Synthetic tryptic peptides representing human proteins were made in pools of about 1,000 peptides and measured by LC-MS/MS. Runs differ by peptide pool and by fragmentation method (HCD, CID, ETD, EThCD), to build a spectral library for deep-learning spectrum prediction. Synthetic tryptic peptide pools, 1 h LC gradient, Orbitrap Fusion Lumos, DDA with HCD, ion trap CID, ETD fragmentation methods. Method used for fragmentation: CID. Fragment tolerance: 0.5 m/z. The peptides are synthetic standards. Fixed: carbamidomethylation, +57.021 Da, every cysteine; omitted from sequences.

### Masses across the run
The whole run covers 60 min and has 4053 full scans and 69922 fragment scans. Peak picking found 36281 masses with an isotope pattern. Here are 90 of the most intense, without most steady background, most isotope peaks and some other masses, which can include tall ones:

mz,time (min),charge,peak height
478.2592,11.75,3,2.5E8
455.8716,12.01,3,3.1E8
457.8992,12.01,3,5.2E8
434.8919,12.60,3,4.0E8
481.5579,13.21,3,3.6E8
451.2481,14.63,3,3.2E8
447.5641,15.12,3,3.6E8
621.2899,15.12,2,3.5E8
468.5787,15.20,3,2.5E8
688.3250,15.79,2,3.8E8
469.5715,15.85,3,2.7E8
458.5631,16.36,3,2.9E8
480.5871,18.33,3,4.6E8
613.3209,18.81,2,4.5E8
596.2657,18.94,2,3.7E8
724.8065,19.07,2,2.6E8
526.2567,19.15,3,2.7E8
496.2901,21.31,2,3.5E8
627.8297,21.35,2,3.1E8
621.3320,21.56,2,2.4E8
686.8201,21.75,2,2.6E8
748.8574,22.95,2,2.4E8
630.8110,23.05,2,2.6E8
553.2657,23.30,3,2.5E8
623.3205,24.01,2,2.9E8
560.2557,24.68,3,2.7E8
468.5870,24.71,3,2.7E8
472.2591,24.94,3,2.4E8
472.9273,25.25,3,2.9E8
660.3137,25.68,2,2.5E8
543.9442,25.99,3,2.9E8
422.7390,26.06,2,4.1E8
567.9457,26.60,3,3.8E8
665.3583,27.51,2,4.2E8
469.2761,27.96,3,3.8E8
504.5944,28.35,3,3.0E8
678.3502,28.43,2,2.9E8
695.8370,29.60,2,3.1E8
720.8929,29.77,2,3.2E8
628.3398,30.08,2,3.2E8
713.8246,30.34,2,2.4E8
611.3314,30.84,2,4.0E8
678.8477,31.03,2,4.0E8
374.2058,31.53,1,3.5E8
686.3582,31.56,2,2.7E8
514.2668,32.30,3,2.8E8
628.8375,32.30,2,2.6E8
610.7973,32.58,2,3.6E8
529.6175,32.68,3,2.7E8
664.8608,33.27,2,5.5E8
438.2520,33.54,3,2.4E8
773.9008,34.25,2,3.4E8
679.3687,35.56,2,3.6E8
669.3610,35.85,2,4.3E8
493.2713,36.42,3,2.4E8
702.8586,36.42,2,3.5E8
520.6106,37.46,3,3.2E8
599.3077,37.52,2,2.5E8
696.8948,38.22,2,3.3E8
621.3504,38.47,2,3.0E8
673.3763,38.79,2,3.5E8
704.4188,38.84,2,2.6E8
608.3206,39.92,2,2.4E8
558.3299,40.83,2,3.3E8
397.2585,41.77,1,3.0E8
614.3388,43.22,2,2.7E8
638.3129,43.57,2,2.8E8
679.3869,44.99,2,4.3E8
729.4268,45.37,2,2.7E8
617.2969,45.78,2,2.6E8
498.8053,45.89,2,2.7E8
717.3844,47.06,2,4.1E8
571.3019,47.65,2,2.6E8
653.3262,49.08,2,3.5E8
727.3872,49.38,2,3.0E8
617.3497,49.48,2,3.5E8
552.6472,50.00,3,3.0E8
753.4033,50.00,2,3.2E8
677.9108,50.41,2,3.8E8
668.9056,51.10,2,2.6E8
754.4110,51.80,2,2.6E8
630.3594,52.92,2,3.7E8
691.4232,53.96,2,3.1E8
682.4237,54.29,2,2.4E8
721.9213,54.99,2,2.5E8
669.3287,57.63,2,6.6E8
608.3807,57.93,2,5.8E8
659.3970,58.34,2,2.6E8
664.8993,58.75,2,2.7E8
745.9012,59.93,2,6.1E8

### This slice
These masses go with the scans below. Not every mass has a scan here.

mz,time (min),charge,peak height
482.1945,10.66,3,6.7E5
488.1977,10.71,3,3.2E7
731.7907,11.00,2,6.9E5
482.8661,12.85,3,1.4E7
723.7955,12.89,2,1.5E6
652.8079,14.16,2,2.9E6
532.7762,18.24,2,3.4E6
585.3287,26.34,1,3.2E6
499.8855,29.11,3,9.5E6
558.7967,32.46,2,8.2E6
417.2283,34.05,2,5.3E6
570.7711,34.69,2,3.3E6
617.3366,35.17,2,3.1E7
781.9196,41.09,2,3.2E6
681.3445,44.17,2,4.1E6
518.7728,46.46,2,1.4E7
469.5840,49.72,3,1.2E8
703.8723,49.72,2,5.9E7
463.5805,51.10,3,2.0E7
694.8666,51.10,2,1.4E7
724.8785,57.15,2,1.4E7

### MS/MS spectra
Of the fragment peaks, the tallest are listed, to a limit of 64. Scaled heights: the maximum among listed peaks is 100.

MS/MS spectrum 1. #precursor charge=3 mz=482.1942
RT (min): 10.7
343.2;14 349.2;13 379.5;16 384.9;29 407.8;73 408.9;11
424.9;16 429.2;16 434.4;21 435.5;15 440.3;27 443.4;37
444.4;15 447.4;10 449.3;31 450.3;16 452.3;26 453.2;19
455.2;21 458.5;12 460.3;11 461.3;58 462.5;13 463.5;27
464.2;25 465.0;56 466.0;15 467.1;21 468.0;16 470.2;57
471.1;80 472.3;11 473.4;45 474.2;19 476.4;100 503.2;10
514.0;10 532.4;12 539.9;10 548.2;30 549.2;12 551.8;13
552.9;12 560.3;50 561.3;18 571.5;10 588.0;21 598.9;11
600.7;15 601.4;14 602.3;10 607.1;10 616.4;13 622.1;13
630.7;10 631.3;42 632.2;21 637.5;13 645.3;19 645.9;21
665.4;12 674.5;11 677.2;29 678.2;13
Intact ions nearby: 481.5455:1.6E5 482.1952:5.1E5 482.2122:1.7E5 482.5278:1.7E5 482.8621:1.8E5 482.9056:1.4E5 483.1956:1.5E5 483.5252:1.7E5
ID: M[+15.9949]D[-18.0106]SSEEHAGCPAR (more likely than not, 70%); alternatively M[+15.9949]DSSEE[-18.0106]HAGCPAR (less likely, 10%); alternatively M[+15.9949]DSS[-18.0106]EEHAGCPAR (less likely, 5%); alternatively M[+15.9949]DS[-18.0106]SEEHAGCPAR (less likely, 5%)
The site of the modification is ambiguous.
Identified fragments under the best match:
m/z 343.2: y3
m/z 384.9: y7++
m/z 407.8: b7++
m/z 443.4: b8++
m/z 449.3: y8++
m/z 476.4: p-H2O+++
m/z 503.2: y4
m/z 514.0: y9++
m/z 548.2: b5
m/z 549.2: b5 13C
m/z 551.8: b10++
m/z 560.3: y5
m/z 561.3: y5 13C
m/z 631.3: y6
m/z 632.2: y6 13C
m/z 677.2: b6
m/z 678.2: b6 13C

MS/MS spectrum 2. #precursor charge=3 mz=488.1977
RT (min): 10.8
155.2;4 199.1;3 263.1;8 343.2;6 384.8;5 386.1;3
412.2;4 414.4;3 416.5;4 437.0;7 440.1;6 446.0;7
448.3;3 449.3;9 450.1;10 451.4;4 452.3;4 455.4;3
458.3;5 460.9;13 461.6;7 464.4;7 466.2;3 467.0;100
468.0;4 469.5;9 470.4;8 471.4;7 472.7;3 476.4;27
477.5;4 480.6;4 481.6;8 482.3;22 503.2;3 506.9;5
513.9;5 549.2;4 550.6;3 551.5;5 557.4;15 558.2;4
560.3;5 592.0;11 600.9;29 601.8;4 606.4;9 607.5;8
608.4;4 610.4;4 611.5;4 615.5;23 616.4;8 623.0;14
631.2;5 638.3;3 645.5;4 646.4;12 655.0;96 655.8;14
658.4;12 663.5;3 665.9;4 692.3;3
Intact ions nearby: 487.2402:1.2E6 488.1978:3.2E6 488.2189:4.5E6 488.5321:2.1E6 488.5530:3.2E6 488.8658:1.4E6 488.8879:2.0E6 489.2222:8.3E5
ID: M[+15.9949]DSSEEHAGCPAR (almost certain, 99%)
Identified fragments:
m/z 263.1: b2
m/z 343.2: y3
m/z 437.0: b4
m/z 449.3: y8++
m/z 482.3: p-H2O+++
m/z 503.2: y4
m/z 557.4: y10++
m/z 560.3: y5
m/z 592.0: y11-H2O++
m/z 600.9: y11++
m/z 631.2: y6
m/z 658.4: y12++

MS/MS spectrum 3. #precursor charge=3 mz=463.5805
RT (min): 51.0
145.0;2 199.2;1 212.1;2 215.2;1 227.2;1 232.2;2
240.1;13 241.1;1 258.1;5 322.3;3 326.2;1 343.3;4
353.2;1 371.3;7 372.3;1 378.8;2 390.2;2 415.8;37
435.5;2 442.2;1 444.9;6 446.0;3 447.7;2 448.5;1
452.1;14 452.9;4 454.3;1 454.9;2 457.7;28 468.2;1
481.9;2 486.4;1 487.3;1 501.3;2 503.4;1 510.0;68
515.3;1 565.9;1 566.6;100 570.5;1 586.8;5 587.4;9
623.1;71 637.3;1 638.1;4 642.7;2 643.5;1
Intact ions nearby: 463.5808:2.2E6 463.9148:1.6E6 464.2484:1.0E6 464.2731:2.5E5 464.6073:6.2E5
ID: GSLLDFLKDGE[-18.0106]GR (about even, 60%); alternatively GSLLDFLKD[-18.0106]GEGR (less likely, 30%)
The site of the modification is ambiguous.
Identified fragments under the best match:
m/z 145.0: b2
m/z 240.1: b3-H2O
m/z 258.1: b3
m/z 322.3: y6++
m/z 371.3: b4
m/z 372.3: b4 13C
m/z 378.8: y7++
m/z 415.8: y11+++
m/z 444.9: y12+++
m/z 452.1: y8++
m/z 457.7: p-H2O+++
m/z 510.0: y9++
m/z 566.6: y10++
m/z 623.1: y11++

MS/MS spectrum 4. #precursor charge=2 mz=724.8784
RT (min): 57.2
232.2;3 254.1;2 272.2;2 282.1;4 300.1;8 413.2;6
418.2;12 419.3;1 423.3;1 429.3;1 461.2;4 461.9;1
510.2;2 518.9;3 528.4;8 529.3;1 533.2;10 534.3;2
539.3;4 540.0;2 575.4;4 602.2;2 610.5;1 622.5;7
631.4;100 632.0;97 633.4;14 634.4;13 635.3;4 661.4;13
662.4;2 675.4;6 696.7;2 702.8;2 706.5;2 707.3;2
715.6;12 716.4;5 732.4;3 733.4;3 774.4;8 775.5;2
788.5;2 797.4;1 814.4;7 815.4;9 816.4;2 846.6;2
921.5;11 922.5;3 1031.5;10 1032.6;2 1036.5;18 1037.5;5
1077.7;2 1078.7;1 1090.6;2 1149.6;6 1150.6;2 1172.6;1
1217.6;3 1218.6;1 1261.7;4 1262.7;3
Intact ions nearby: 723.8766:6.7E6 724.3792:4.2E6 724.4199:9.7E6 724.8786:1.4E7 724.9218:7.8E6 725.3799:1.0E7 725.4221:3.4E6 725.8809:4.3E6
ID: [+42.0106]-GSLLDFLKDGEGR (more likely than not, 80%)
Identified fragments:
m/z 232.2: y2
m/z 272.2: a3
m/z 282.1: b3-H2O
m/z 300.1: b3
m/z 413.2: b4
m/z 418.2: y4
m/z 419.3: y4 13C
m/z 461.2: y8++
m/z 510.2: b5-H2O
m/z 518.9: y9++
m/z 528.4: b5
m/z 529.3: b5 13C
m/z 533.2: y5
m/z 534.3: y5 13C
m/z 575.4: y10++
m/z 631.4: y11++
m/z 661.4: y6
m/z 662.4: y6 13C
m/z 675.4: b6
m/z 715.6: p-H2O++
m/z 774.4: y7
m/z 775.5: y7 13C
m/z 788.5: b7
m/z 921.5: y8
m/z 922.5: y8 13C
m/z 1031.5: b9
m/z 1032.6: b9 13C
m/z 1036.5: y9
m/z 1037.5: y9 13C
m/z 1149.6: y10
m/z 1150.6: y10 13C
m/z 1217.6: b11
m/z 1218.6: b11 13C

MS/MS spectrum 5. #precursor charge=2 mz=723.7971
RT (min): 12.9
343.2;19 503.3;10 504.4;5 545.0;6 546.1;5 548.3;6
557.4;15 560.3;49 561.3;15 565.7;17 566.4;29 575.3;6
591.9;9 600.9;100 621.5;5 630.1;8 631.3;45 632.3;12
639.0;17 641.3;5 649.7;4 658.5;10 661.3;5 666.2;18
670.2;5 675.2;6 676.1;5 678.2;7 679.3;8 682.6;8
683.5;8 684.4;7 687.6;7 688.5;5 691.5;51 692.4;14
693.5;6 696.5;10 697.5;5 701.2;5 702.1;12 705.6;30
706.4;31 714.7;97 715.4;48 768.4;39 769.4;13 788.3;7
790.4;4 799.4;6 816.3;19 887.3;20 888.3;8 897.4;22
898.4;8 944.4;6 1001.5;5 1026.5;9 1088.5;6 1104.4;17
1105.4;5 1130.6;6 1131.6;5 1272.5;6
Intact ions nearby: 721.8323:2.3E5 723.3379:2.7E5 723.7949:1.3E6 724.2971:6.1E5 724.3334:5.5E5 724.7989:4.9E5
Against scan 2, this peptide measures about 15.99 Da lighter. Shared peaks include that scan's y3, y4, y5, y6, y10++, y11++ and y12++.
ID: MDSSEEHAGCPAR (almost certain, 99%)
Identified fragments:
m/z 343.2: y3
m/z 503.3: y4
m/z 557.4: y10++
m/z 560.3: y5
m/z 561.3: y5 13C
m/z 591.9: y11-H2O++
m/z 600.9: y11++
m/z 631.3: y6
m/z 632.3: y6 13C
m/z 658.5: y12++
m/z 661.3: b6-H2O
m/z 679.3: b6
m/z 714.7: p-H2O++
m/z 768.4: y7
m/z 769.4: y7 13C
m/z 788.3: a7
m/z 816.3: b7
m/z 887.3: b8
m/z 888.3: b8 13C
m/z 897.4: y8
m/z 898.4: y8 13C
m/z 944.4: b9
m/z 1026.5: y9
m/z 1104.4: b10
m/z 1105.4: b10 13C
m/z 1272.5: b12

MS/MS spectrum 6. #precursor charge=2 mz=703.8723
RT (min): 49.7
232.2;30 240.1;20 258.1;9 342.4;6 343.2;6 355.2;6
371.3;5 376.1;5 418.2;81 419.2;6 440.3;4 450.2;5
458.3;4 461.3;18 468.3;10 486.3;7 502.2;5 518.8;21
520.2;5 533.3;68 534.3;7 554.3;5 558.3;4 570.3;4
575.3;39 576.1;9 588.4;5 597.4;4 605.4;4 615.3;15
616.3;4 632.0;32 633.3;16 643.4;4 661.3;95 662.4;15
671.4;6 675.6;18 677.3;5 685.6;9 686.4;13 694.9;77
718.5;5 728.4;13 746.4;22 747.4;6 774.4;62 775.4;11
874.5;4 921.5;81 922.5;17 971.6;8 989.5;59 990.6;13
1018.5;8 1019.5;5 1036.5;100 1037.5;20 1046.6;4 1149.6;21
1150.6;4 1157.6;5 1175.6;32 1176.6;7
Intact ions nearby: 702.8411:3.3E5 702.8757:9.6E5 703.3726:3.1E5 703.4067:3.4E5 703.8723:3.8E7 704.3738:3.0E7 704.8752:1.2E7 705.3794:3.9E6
ID: GSLLDFLKDGEGR (almost certain, 99%)
Identified fragments:
m/z 232.2: y2
m/z 240.1: b3-H2O
m/z 258.1: b3
m/z 371.3: b4
m/z 418.2: y4
m/z 419.2: y4 13C
m/z 458.3: a5
m/z 461.3: y8++
m/z 468.3: b5-H2O
m/z 486.3: b5
m/z 518.8: y9++
m/z 533.3: y5
m/z 534.3: y5 13C
m/z 575.3: y10++
m/z 605.4: a6
m/z 615.3: b6-H2O
m/z 616.3: b6-H2O 13C
m/z 632.0: y11++
m/z 633.3: b6
m/z 643.4: y6-H2O
m/z 661.3: y6
m/z 662.4: y6 13C
m/z 675.6: y12++
m/z 694.9: p-H2O++
m/z 718.5: a7
m/z 728.4: b7-H2O
m/z 746.4: b7
m/z 747.4: b7 13C
m/z 774.4: y7
m/z 775.4: y7 13C
m/z 874.5: b8
m/z 921.5: y8
m/z 922.5: y8 13C
m/z 971.6: b9-H2O
m/z 989.5: b9
m/z 990.6: b9 13C
m/z 1018.5: y9-H2O
m/z 1036.5: y9
m/z 1037.5: y9 13C
m/z 1046.6: b10
m/z 1149.6: y10
m/z 1150.6: y10 13C
m/z 1157.6: b11-H2O
m/z 1175.6: b11
m/z 1176.6: b11 13C

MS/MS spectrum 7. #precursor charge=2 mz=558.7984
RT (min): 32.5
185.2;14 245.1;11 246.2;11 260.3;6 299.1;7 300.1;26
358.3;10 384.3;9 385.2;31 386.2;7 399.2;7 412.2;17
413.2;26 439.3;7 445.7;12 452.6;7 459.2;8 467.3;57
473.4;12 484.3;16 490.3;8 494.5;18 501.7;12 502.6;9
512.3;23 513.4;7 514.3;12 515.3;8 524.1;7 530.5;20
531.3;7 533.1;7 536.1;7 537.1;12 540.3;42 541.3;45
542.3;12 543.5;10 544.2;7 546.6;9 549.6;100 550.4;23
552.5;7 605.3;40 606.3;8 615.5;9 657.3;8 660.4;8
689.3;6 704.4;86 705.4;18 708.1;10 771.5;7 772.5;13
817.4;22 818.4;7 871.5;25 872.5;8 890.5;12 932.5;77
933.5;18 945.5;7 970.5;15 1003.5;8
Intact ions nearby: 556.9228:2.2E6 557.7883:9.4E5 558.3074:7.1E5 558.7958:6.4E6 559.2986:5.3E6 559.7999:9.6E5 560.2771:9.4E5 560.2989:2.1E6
ID: ALDIVDEDVK (almost certain, 99%)
Identified fragments:
m/z 185.2: b2
m/z 246.2: y2
m/z 300.1: b3
m/z 385.2: a4
m/z 413.2: b4
m/z 484.3: a5
m/z 490.3: y4
m/z 512.3: b5
m/z 513.4: b5 13C
m/z 549.6: p-H2O++
m/z 605.3: y5
m/z 606.3: y5 13C
m/z 704.4: y6
m/z 705.4: y6 13C
m/z 817.4: y7
m/z 818.4: y7 13C
m/z 871.5: b8
m/z 872.5: b8 13C
m/z 932.5: y8
m/z 933.5: y8 13C
m/z 970.5: b9

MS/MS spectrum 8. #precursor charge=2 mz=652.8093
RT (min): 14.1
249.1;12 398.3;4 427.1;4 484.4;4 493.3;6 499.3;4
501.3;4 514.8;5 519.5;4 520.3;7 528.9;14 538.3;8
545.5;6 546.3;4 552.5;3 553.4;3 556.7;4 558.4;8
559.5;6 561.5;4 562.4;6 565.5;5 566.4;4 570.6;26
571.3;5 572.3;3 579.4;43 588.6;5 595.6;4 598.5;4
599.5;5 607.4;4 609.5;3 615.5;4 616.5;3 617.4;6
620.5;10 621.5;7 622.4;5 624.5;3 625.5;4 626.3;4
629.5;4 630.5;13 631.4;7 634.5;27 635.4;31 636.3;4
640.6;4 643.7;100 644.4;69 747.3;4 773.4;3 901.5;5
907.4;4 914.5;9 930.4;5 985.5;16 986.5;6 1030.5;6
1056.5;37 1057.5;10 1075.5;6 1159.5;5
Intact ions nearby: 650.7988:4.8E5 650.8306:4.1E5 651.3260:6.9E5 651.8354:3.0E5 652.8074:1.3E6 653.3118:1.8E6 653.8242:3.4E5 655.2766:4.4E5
ID: RQLCGGNQAATE (almost certain, 99%)
Identified fragments:
m/z 249.1: y2
m/z 398.3: b3
m/z 501.3: y5-H2O
m/z 528.9: b10++
m/z 558.4: b4
m/z 579.4: b11++
m/z 643.7: p-H2O++
m/z 747.3: y8
m/z 907.4: y9
m/z 914.5: b8
m/z 985.5: b9
m/z 986.5: b9 13C
m/z 1056.5: b10
m/z 1057.5: b10 13C

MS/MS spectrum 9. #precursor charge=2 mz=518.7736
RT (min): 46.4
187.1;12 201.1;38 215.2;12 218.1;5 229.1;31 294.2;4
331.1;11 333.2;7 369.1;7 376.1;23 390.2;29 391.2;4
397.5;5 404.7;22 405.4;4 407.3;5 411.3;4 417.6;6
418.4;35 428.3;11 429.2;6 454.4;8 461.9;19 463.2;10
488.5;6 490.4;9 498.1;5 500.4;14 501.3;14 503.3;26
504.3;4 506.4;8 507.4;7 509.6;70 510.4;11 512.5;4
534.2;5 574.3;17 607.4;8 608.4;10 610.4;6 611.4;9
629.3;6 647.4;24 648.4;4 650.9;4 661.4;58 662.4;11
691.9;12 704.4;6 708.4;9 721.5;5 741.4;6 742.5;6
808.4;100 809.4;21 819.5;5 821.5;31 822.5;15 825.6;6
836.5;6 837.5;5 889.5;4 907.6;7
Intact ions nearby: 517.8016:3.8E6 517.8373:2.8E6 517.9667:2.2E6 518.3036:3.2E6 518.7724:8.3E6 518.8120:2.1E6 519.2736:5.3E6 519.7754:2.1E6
ID: DLFSALGDAK (almost certain, 99%)
Identified fragments:
m/z 201.1: a2
m/z 218.1: y2
m/z 229.1: b2
m/z 331.1: y7++
m/z 333.2: y3
m/z 376.1: b3
m/z 390.2: y4
m/z 391.2: y4 13C
m/z 404.7: y8++
m/z 463.2: b4
m/z 503.3: y5
m/z 504.3: y5 13C
m/z 509.6: p-H2O++
m/z 534.2: b5
m/z 574.3: y6
m/z 629.3: b6-H2O
m/z 647.4: b6
m/z 648.4: b6 13C
m/z 661.4: y7
m/z 662.4: y7 13C
m/z 704.4: b7
m/z 808.4: y8
m/z 809.4: y8 13C
m/z 819.5: b8

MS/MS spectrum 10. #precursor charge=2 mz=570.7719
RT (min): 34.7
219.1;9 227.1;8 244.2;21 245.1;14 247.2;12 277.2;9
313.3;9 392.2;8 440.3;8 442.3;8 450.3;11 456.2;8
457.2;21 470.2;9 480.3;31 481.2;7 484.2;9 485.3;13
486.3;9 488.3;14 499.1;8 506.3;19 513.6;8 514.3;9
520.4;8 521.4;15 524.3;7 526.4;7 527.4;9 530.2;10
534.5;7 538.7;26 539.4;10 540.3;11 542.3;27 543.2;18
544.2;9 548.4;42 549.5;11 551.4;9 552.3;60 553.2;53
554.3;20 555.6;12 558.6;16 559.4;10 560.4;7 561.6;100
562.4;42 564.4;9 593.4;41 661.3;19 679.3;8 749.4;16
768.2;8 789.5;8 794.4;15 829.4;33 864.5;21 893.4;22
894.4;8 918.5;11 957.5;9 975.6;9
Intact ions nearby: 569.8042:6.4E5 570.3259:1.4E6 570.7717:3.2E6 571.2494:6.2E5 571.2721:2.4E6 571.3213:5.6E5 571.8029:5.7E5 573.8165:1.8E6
ID: M[+15.9949]EDGVLKEGF (almost certain, 99%)
Identified fragments:
m/z 277.2: b2
m/z 392.2: b3
m/z 480.3: y4
m/z 481.2: y4 13C
m/z 530.2: b5-H2O
m/z 548.4: b5
m/z 549.5: b5 13C
m/z 561.6: p-H2O++
m/z 593.4: y5
m/z 661.3: b6
m/z 749.4: y7
m/z 789.5: b7
m/z 864.5: y8
m/z 918.5: b8
m/z 957.5: b9-H2O
m/z 975.6: b9 or y9-H2O

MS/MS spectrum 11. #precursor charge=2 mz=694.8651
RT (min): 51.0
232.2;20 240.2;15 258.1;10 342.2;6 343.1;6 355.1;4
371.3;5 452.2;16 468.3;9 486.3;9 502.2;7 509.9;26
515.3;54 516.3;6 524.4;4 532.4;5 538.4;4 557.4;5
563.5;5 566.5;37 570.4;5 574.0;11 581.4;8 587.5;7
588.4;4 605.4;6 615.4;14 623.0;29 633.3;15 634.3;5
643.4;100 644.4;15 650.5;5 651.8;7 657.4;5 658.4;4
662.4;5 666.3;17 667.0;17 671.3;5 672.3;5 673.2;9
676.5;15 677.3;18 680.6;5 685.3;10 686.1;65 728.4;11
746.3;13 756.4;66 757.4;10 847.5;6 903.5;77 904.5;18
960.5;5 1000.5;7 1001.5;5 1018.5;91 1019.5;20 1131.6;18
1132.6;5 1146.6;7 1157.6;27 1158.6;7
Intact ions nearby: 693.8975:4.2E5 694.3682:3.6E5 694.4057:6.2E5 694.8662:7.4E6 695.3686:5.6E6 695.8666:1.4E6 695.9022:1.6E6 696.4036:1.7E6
ID: GSLLDFLKDGE[-18.0106]GR (about even, 45%); alternatively GSLLDFLKD[-18.0106]GEGR (about even, 40%)
The site of the modification is ambiguous.
Identified fragments under the best match:
m/z 232.2: y2
m/z 240.2: b3-H2O
m/z 258.1: b3
m/z 343.1: y3
m/z 371.3: b4
m/z 452.2: y8++
m/z 468.3: b5-H2O
m/z 486.3: b5
m/z 509.9: y9++
m/z 515.3: y5
m/z 516.3: y5 13C
m/z 566.5: y10++
m/z 605.4: a6
m/z 615.4: b6-H2O
m/z 623.0: y11++
m/z 633.3: b6
m/z 634.3: b6 13C
m/z 643.4: y6
m/z 644.4: y6 13C
m/z 666.3: y12++
m/z 686.1: p-H2O++
m/z 728.4: b7-H2O
m/z 746.3: b7
m/z 756.4: y7
m/z 757.4: y7 13C
m/z 903.5: y8
m/z 904.5: y8 13C
m/z 1000.5: y9-H2O
m/z 1018.5: y9
m/z 1019.5: y9 13C
m/z 1131.6: y10
m/z 1132.6: y10 13C
m/z 1157.6: b11
m/z 1158.6: b11 13C

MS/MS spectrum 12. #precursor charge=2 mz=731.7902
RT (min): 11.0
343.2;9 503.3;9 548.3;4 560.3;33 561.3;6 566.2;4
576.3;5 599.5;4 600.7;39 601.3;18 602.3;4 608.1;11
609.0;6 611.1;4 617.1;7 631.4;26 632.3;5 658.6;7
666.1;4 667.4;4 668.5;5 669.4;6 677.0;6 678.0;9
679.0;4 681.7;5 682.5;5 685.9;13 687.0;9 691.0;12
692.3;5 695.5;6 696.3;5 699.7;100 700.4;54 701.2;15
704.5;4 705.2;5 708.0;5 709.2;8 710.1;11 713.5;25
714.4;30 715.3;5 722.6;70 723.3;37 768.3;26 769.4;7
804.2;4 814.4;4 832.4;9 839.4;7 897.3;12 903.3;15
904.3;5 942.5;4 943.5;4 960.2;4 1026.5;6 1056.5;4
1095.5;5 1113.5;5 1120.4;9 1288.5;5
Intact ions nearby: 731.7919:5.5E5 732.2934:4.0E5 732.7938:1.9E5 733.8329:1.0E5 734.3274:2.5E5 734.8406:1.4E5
The same neutral mass as scan 2, at another charge and at about the same time. The peaks in common include scan 2's y3, y4, y5, y6 and y11++.
ID: M[+15.9949]DSSEEHAGCPAR (almost certain, 99%)
Identified fragments:
m/z 343.2: y3
m/z 503.3: y4
m/z 560.3: y5
m/z 561.3: y5 13C
m/z 566.2: b5
m/z 600.7: y11++
m/z 631.4: y6
m/z 632.3: y6 13C
m/z 722.6: p-H2O++
m/z 768.3: y7
m/z 769.4: y7 13C
m/z 814.4: b7-H2O
m/z 832.4: b7
m/z 897.3: y8
m/z 903.3: b8
m/z 904.3: b8 13C
m/z 942.5: b9-H2O
m/z 1026.5: y9
m/z 1095.5: y10-H2O
m/z 1113.5: y10
m/z 1120.4: b10
m/z 1288.5: b12

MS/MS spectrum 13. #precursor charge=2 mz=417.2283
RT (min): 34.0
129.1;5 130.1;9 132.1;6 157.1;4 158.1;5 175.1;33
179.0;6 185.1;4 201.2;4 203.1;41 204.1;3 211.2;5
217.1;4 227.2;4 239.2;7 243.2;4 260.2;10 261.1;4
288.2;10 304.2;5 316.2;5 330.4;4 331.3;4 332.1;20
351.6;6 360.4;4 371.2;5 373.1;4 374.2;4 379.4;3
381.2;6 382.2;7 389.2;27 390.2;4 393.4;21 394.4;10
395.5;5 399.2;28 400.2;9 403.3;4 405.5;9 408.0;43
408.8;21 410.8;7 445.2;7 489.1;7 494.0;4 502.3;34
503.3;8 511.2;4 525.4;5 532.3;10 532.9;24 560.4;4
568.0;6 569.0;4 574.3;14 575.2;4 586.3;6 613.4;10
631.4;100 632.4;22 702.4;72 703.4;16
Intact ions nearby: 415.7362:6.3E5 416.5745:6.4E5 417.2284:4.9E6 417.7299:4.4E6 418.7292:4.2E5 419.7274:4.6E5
ID: MAELEKL (almost certain, 98%)
Identified fragments:
m/z 132.1: y1
m/z 175.1: a2
m/z 185.1: b2-H2O
m/z 203.1: b2
m/z 260.2: y2
m/z 304.2: a3
m/z 332.1: b3
m/z 371.2: y3-H2O
m/z 389.2: y3
m/z 390.2: y3 13C
m/z 408.0: p-H2O++
m/z 445.2: b4
m/z 502.3: y4
m/z 503.3: y4 13C
m/z 574.3: b5
m/z 575.2: b5 13C
m/z 613.4: y5-H2O
m/z 631.4: y5
m/z 632.4: y5 13C
m/z 702.4: y6
m/z 703.4: y6 13C

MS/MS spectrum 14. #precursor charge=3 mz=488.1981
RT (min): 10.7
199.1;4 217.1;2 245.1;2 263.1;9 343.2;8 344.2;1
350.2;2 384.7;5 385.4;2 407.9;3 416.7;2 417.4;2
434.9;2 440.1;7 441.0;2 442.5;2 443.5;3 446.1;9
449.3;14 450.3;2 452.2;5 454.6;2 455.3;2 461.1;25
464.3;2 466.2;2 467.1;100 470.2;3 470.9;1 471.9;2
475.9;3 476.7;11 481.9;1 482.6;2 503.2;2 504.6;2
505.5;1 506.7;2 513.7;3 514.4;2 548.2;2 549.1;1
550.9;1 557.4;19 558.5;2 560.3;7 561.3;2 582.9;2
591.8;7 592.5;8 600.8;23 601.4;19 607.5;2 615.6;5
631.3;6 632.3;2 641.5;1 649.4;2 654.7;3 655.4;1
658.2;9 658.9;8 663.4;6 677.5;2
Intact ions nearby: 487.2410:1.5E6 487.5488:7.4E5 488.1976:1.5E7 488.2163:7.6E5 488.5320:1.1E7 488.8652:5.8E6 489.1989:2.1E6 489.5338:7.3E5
Same precursor as scan 2 and at about the same time. The peaks in common include that scan's b2, y3, y5, y6, y8++, y10++ and y12++.
ID: M[+15.9949]DSSEEHAGCPAR (almost certain, 99%)
Identified fragments:
m/z 263.1: b2
m/z 343.2: y3
m/z 350.2: b3
m/z 384.7: y7++
m/z 449.3: y8++
m/z 452.2: b8++
m/z 513.7: y9++
m/z 557.4: y10++
m/z 560.3: y5
m/z 561.3: y5 13C
m/z 631.3: y6
m/z 632.3: y6 13C
m/z 658.2: y12++

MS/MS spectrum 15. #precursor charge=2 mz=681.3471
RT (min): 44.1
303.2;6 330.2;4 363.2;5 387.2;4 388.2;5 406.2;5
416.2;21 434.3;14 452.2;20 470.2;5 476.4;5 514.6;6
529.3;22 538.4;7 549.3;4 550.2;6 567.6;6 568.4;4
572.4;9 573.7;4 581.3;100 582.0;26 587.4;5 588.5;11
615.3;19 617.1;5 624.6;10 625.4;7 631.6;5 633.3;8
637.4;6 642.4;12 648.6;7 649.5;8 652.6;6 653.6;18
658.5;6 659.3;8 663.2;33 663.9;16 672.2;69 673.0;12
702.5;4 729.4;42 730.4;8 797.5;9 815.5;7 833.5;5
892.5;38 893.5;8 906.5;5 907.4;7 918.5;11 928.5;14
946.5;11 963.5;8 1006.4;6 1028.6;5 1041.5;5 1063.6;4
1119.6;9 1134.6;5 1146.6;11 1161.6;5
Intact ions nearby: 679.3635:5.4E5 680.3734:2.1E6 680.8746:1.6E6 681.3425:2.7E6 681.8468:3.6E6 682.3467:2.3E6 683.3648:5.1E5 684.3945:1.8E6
ID: EAPTAYSLLIM[+15.9949]H (almost certain, 98%)
Identified fragments:
m/z 303.2: y2
m/z 416.2: y3
m/z 452.2: b5-H2O
m/z 470.2: b5
m/z 529.3: y4
m/z 572.4: y10-H2O++
m/z 581.3: y10++
m/z 615.3: b6-H2O
m/z 633.3: b6
m/z 642.4: y5
m/z 672.2: p-H2O++
m/z 702.5: b7-H2O
m/z 729.4: y6
m/z 730.4: y6 13C
m/z 815.5: b8-H2O
m/z 833.5: b8
m/z 892.5: y7
m/z 893.5: y7 13C
m/z 918.5: a9
m/z 928.5: b9-H2O
m/z 946.5: b9
m/z 963.5: y8
m/z 1041.5: b10-H2O
m/z 1161.6: y10

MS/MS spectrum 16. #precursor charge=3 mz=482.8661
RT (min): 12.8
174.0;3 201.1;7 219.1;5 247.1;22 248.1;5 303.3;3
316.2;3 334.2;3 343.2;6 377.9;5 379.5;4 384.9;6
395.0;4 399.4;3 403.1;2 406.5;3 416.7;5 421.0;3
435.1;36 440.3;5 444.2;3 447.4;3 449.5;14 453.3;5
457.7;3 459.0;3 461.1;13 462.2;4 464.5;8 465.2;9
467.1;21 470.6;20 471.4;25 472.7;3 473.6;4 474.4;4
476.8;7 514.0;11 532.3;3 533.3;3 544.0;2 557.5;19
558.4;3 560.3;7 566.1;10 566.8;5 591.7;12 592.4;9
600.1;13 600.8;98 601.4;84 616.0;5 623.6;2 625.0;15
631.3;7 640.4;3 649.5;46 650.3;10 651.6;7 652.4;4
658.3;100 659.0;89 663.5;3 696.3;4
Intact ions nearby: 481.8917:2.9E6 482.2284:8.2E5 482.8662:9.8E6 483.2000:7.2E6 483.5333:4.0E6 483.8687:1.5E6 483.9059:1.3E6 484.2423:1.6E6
Same neutral mass as scan 5, in a different charge state and at about the same time. Recurring here: that scan's y3, y5, y6, y10++, y11++ and y12++.
ID: MDSSEEHAGCPAR (almost certain, 99%)
Identified fragments:
m/z 219.1: a2
m/z 247.1: b2
m/z 334.2: b3
m/z 343.2: y3
m/z 435.1: b8-H2O++
m/z 449.5: y8++
m/z 514.0: y9++
m/z 557.5: y10++
m/z 560.3: y5
m/z 600.8: y11++
m/z 601.4: b11++
m/z 631.3: y6
m/z 649.5: y12-H2O++
m/z 658.3: y12++

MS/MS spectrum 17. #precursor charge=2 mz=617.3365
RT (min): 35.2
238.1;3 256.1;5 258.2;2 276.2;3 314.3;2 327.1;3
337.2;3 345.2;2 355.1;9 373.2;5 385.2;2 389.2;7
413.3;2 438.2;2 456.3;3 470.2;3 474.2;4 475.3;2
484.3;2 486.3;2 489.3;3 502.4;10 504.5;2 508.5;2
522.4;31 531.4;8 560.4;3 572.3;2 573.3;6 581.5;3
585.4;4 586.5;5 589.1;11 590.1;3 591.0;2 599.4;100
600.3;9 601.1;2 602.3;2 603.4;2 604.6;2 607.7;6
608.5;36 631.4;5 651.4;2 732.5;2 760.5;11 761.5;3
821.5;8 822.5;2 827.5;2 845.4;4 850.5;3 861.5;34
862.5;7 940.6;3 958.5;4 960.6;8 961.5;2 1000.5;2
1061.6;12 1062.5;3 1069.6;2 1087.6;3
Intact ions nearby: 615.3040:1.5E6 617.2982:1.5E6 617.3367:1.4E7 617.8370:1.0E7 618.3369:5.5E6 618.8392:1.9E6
ID: ATTVTEEILEK (almost certain, 99%)
Identified fragments:
m/z 256.1: b3-H2O
m/z 276.2: y2
m/z 345.2: a4
m/z 355.1: b4-H2O
m/z 373.2: b4
m/z 389.2: y3
m/z 456.3: b5-H2O
m/z 474.2: b5
m/z 484.3: y4-H2O
m/z 502.4: y4
m/z 522.4: y9-H2O++
m/z 531.4: y9++
m/z 603.4: b6
m/z 608.5: p-H2O++
m/z 631.4: y5
m/z 732.5: b7
m/z 760.5: y6
m/z 761.5: y6 13C
m/z 827.5: b8-H2O
m/z 845.4: b8
m/z 861.5: y7
m/z 862.5: y7 13C
m/z 940.6: b9-H2O
m/z 958.5: b9
m/z 960.6: y8
m/z 961.5: y8 13C
m/z 1061.6: y9
m/z 1062.5: y9 13C
m/z 1069.6: b10-H2O
m/z 1087.6: b10

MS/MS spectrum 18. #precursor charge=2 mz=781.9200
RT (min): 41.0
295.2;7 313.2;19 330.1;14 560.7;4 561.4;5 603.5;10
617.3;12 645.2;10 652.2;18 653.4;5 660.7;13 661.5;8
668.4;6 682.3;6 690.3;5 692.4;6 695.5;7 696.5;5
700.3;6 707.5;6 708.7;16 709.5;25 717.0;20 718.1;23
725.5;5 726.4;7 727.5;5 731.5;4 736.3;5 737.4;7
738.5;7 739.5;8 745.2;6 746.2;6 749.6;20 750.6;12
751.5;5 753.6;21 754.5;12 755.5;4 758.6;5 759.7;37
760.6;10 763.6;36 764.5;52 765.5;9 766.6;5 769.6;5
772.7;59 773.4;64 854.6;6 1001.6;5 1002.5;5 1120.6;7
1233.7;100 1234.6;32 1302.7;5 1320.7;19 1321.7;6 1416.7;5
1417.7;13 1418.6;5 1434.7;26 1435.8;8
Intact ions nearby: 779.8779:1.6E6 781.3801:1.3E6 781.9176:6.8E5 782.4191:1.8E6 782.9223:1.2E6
ID: no confident match

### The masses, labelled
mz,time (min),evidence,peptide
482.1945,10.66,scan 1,M[+15.9949]D[-18.0106]SSEEHAGCPAR (site uncertain)
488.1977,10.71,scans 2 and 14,M[+15.9949]DSSEEHAGCPAR
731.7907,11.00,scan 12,M[+15.9949]DSSEEHAGCPAR
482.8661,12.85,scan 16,MDSSEEHAGCPAR
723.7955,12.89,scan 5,MDSSEEHAGCPAR
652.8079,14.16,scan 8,RQLCGGNQAATE
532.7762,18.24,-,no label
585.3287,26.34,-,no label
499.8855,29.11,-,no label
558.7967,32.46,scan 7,ALDIVDEDVK
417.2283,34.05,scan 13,MAELEKL
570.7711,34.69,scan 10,M[+15.9949]EDGVLKEGF
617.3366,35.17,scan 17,ATTVTEEILEK
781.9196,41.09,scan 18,no label
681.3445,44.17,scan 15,EAPTAYSLLIM[+15.9949]H
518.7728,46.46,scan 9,DLFSALGDAK
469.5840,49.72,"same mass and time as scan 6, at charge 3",GSLLDFLKDGEGR
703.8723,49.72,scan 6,GSLLDFLKDGEGR
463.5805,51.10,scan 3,GSLLDFLKDGE[-18.0106]GR (site uncertain)
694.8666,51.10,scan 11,GSLLDFLKDGE[-18.0106]GR (site uncertain)
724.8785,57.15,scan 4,[+42.0106]-GSLLDFLKDGEGR (uncertain)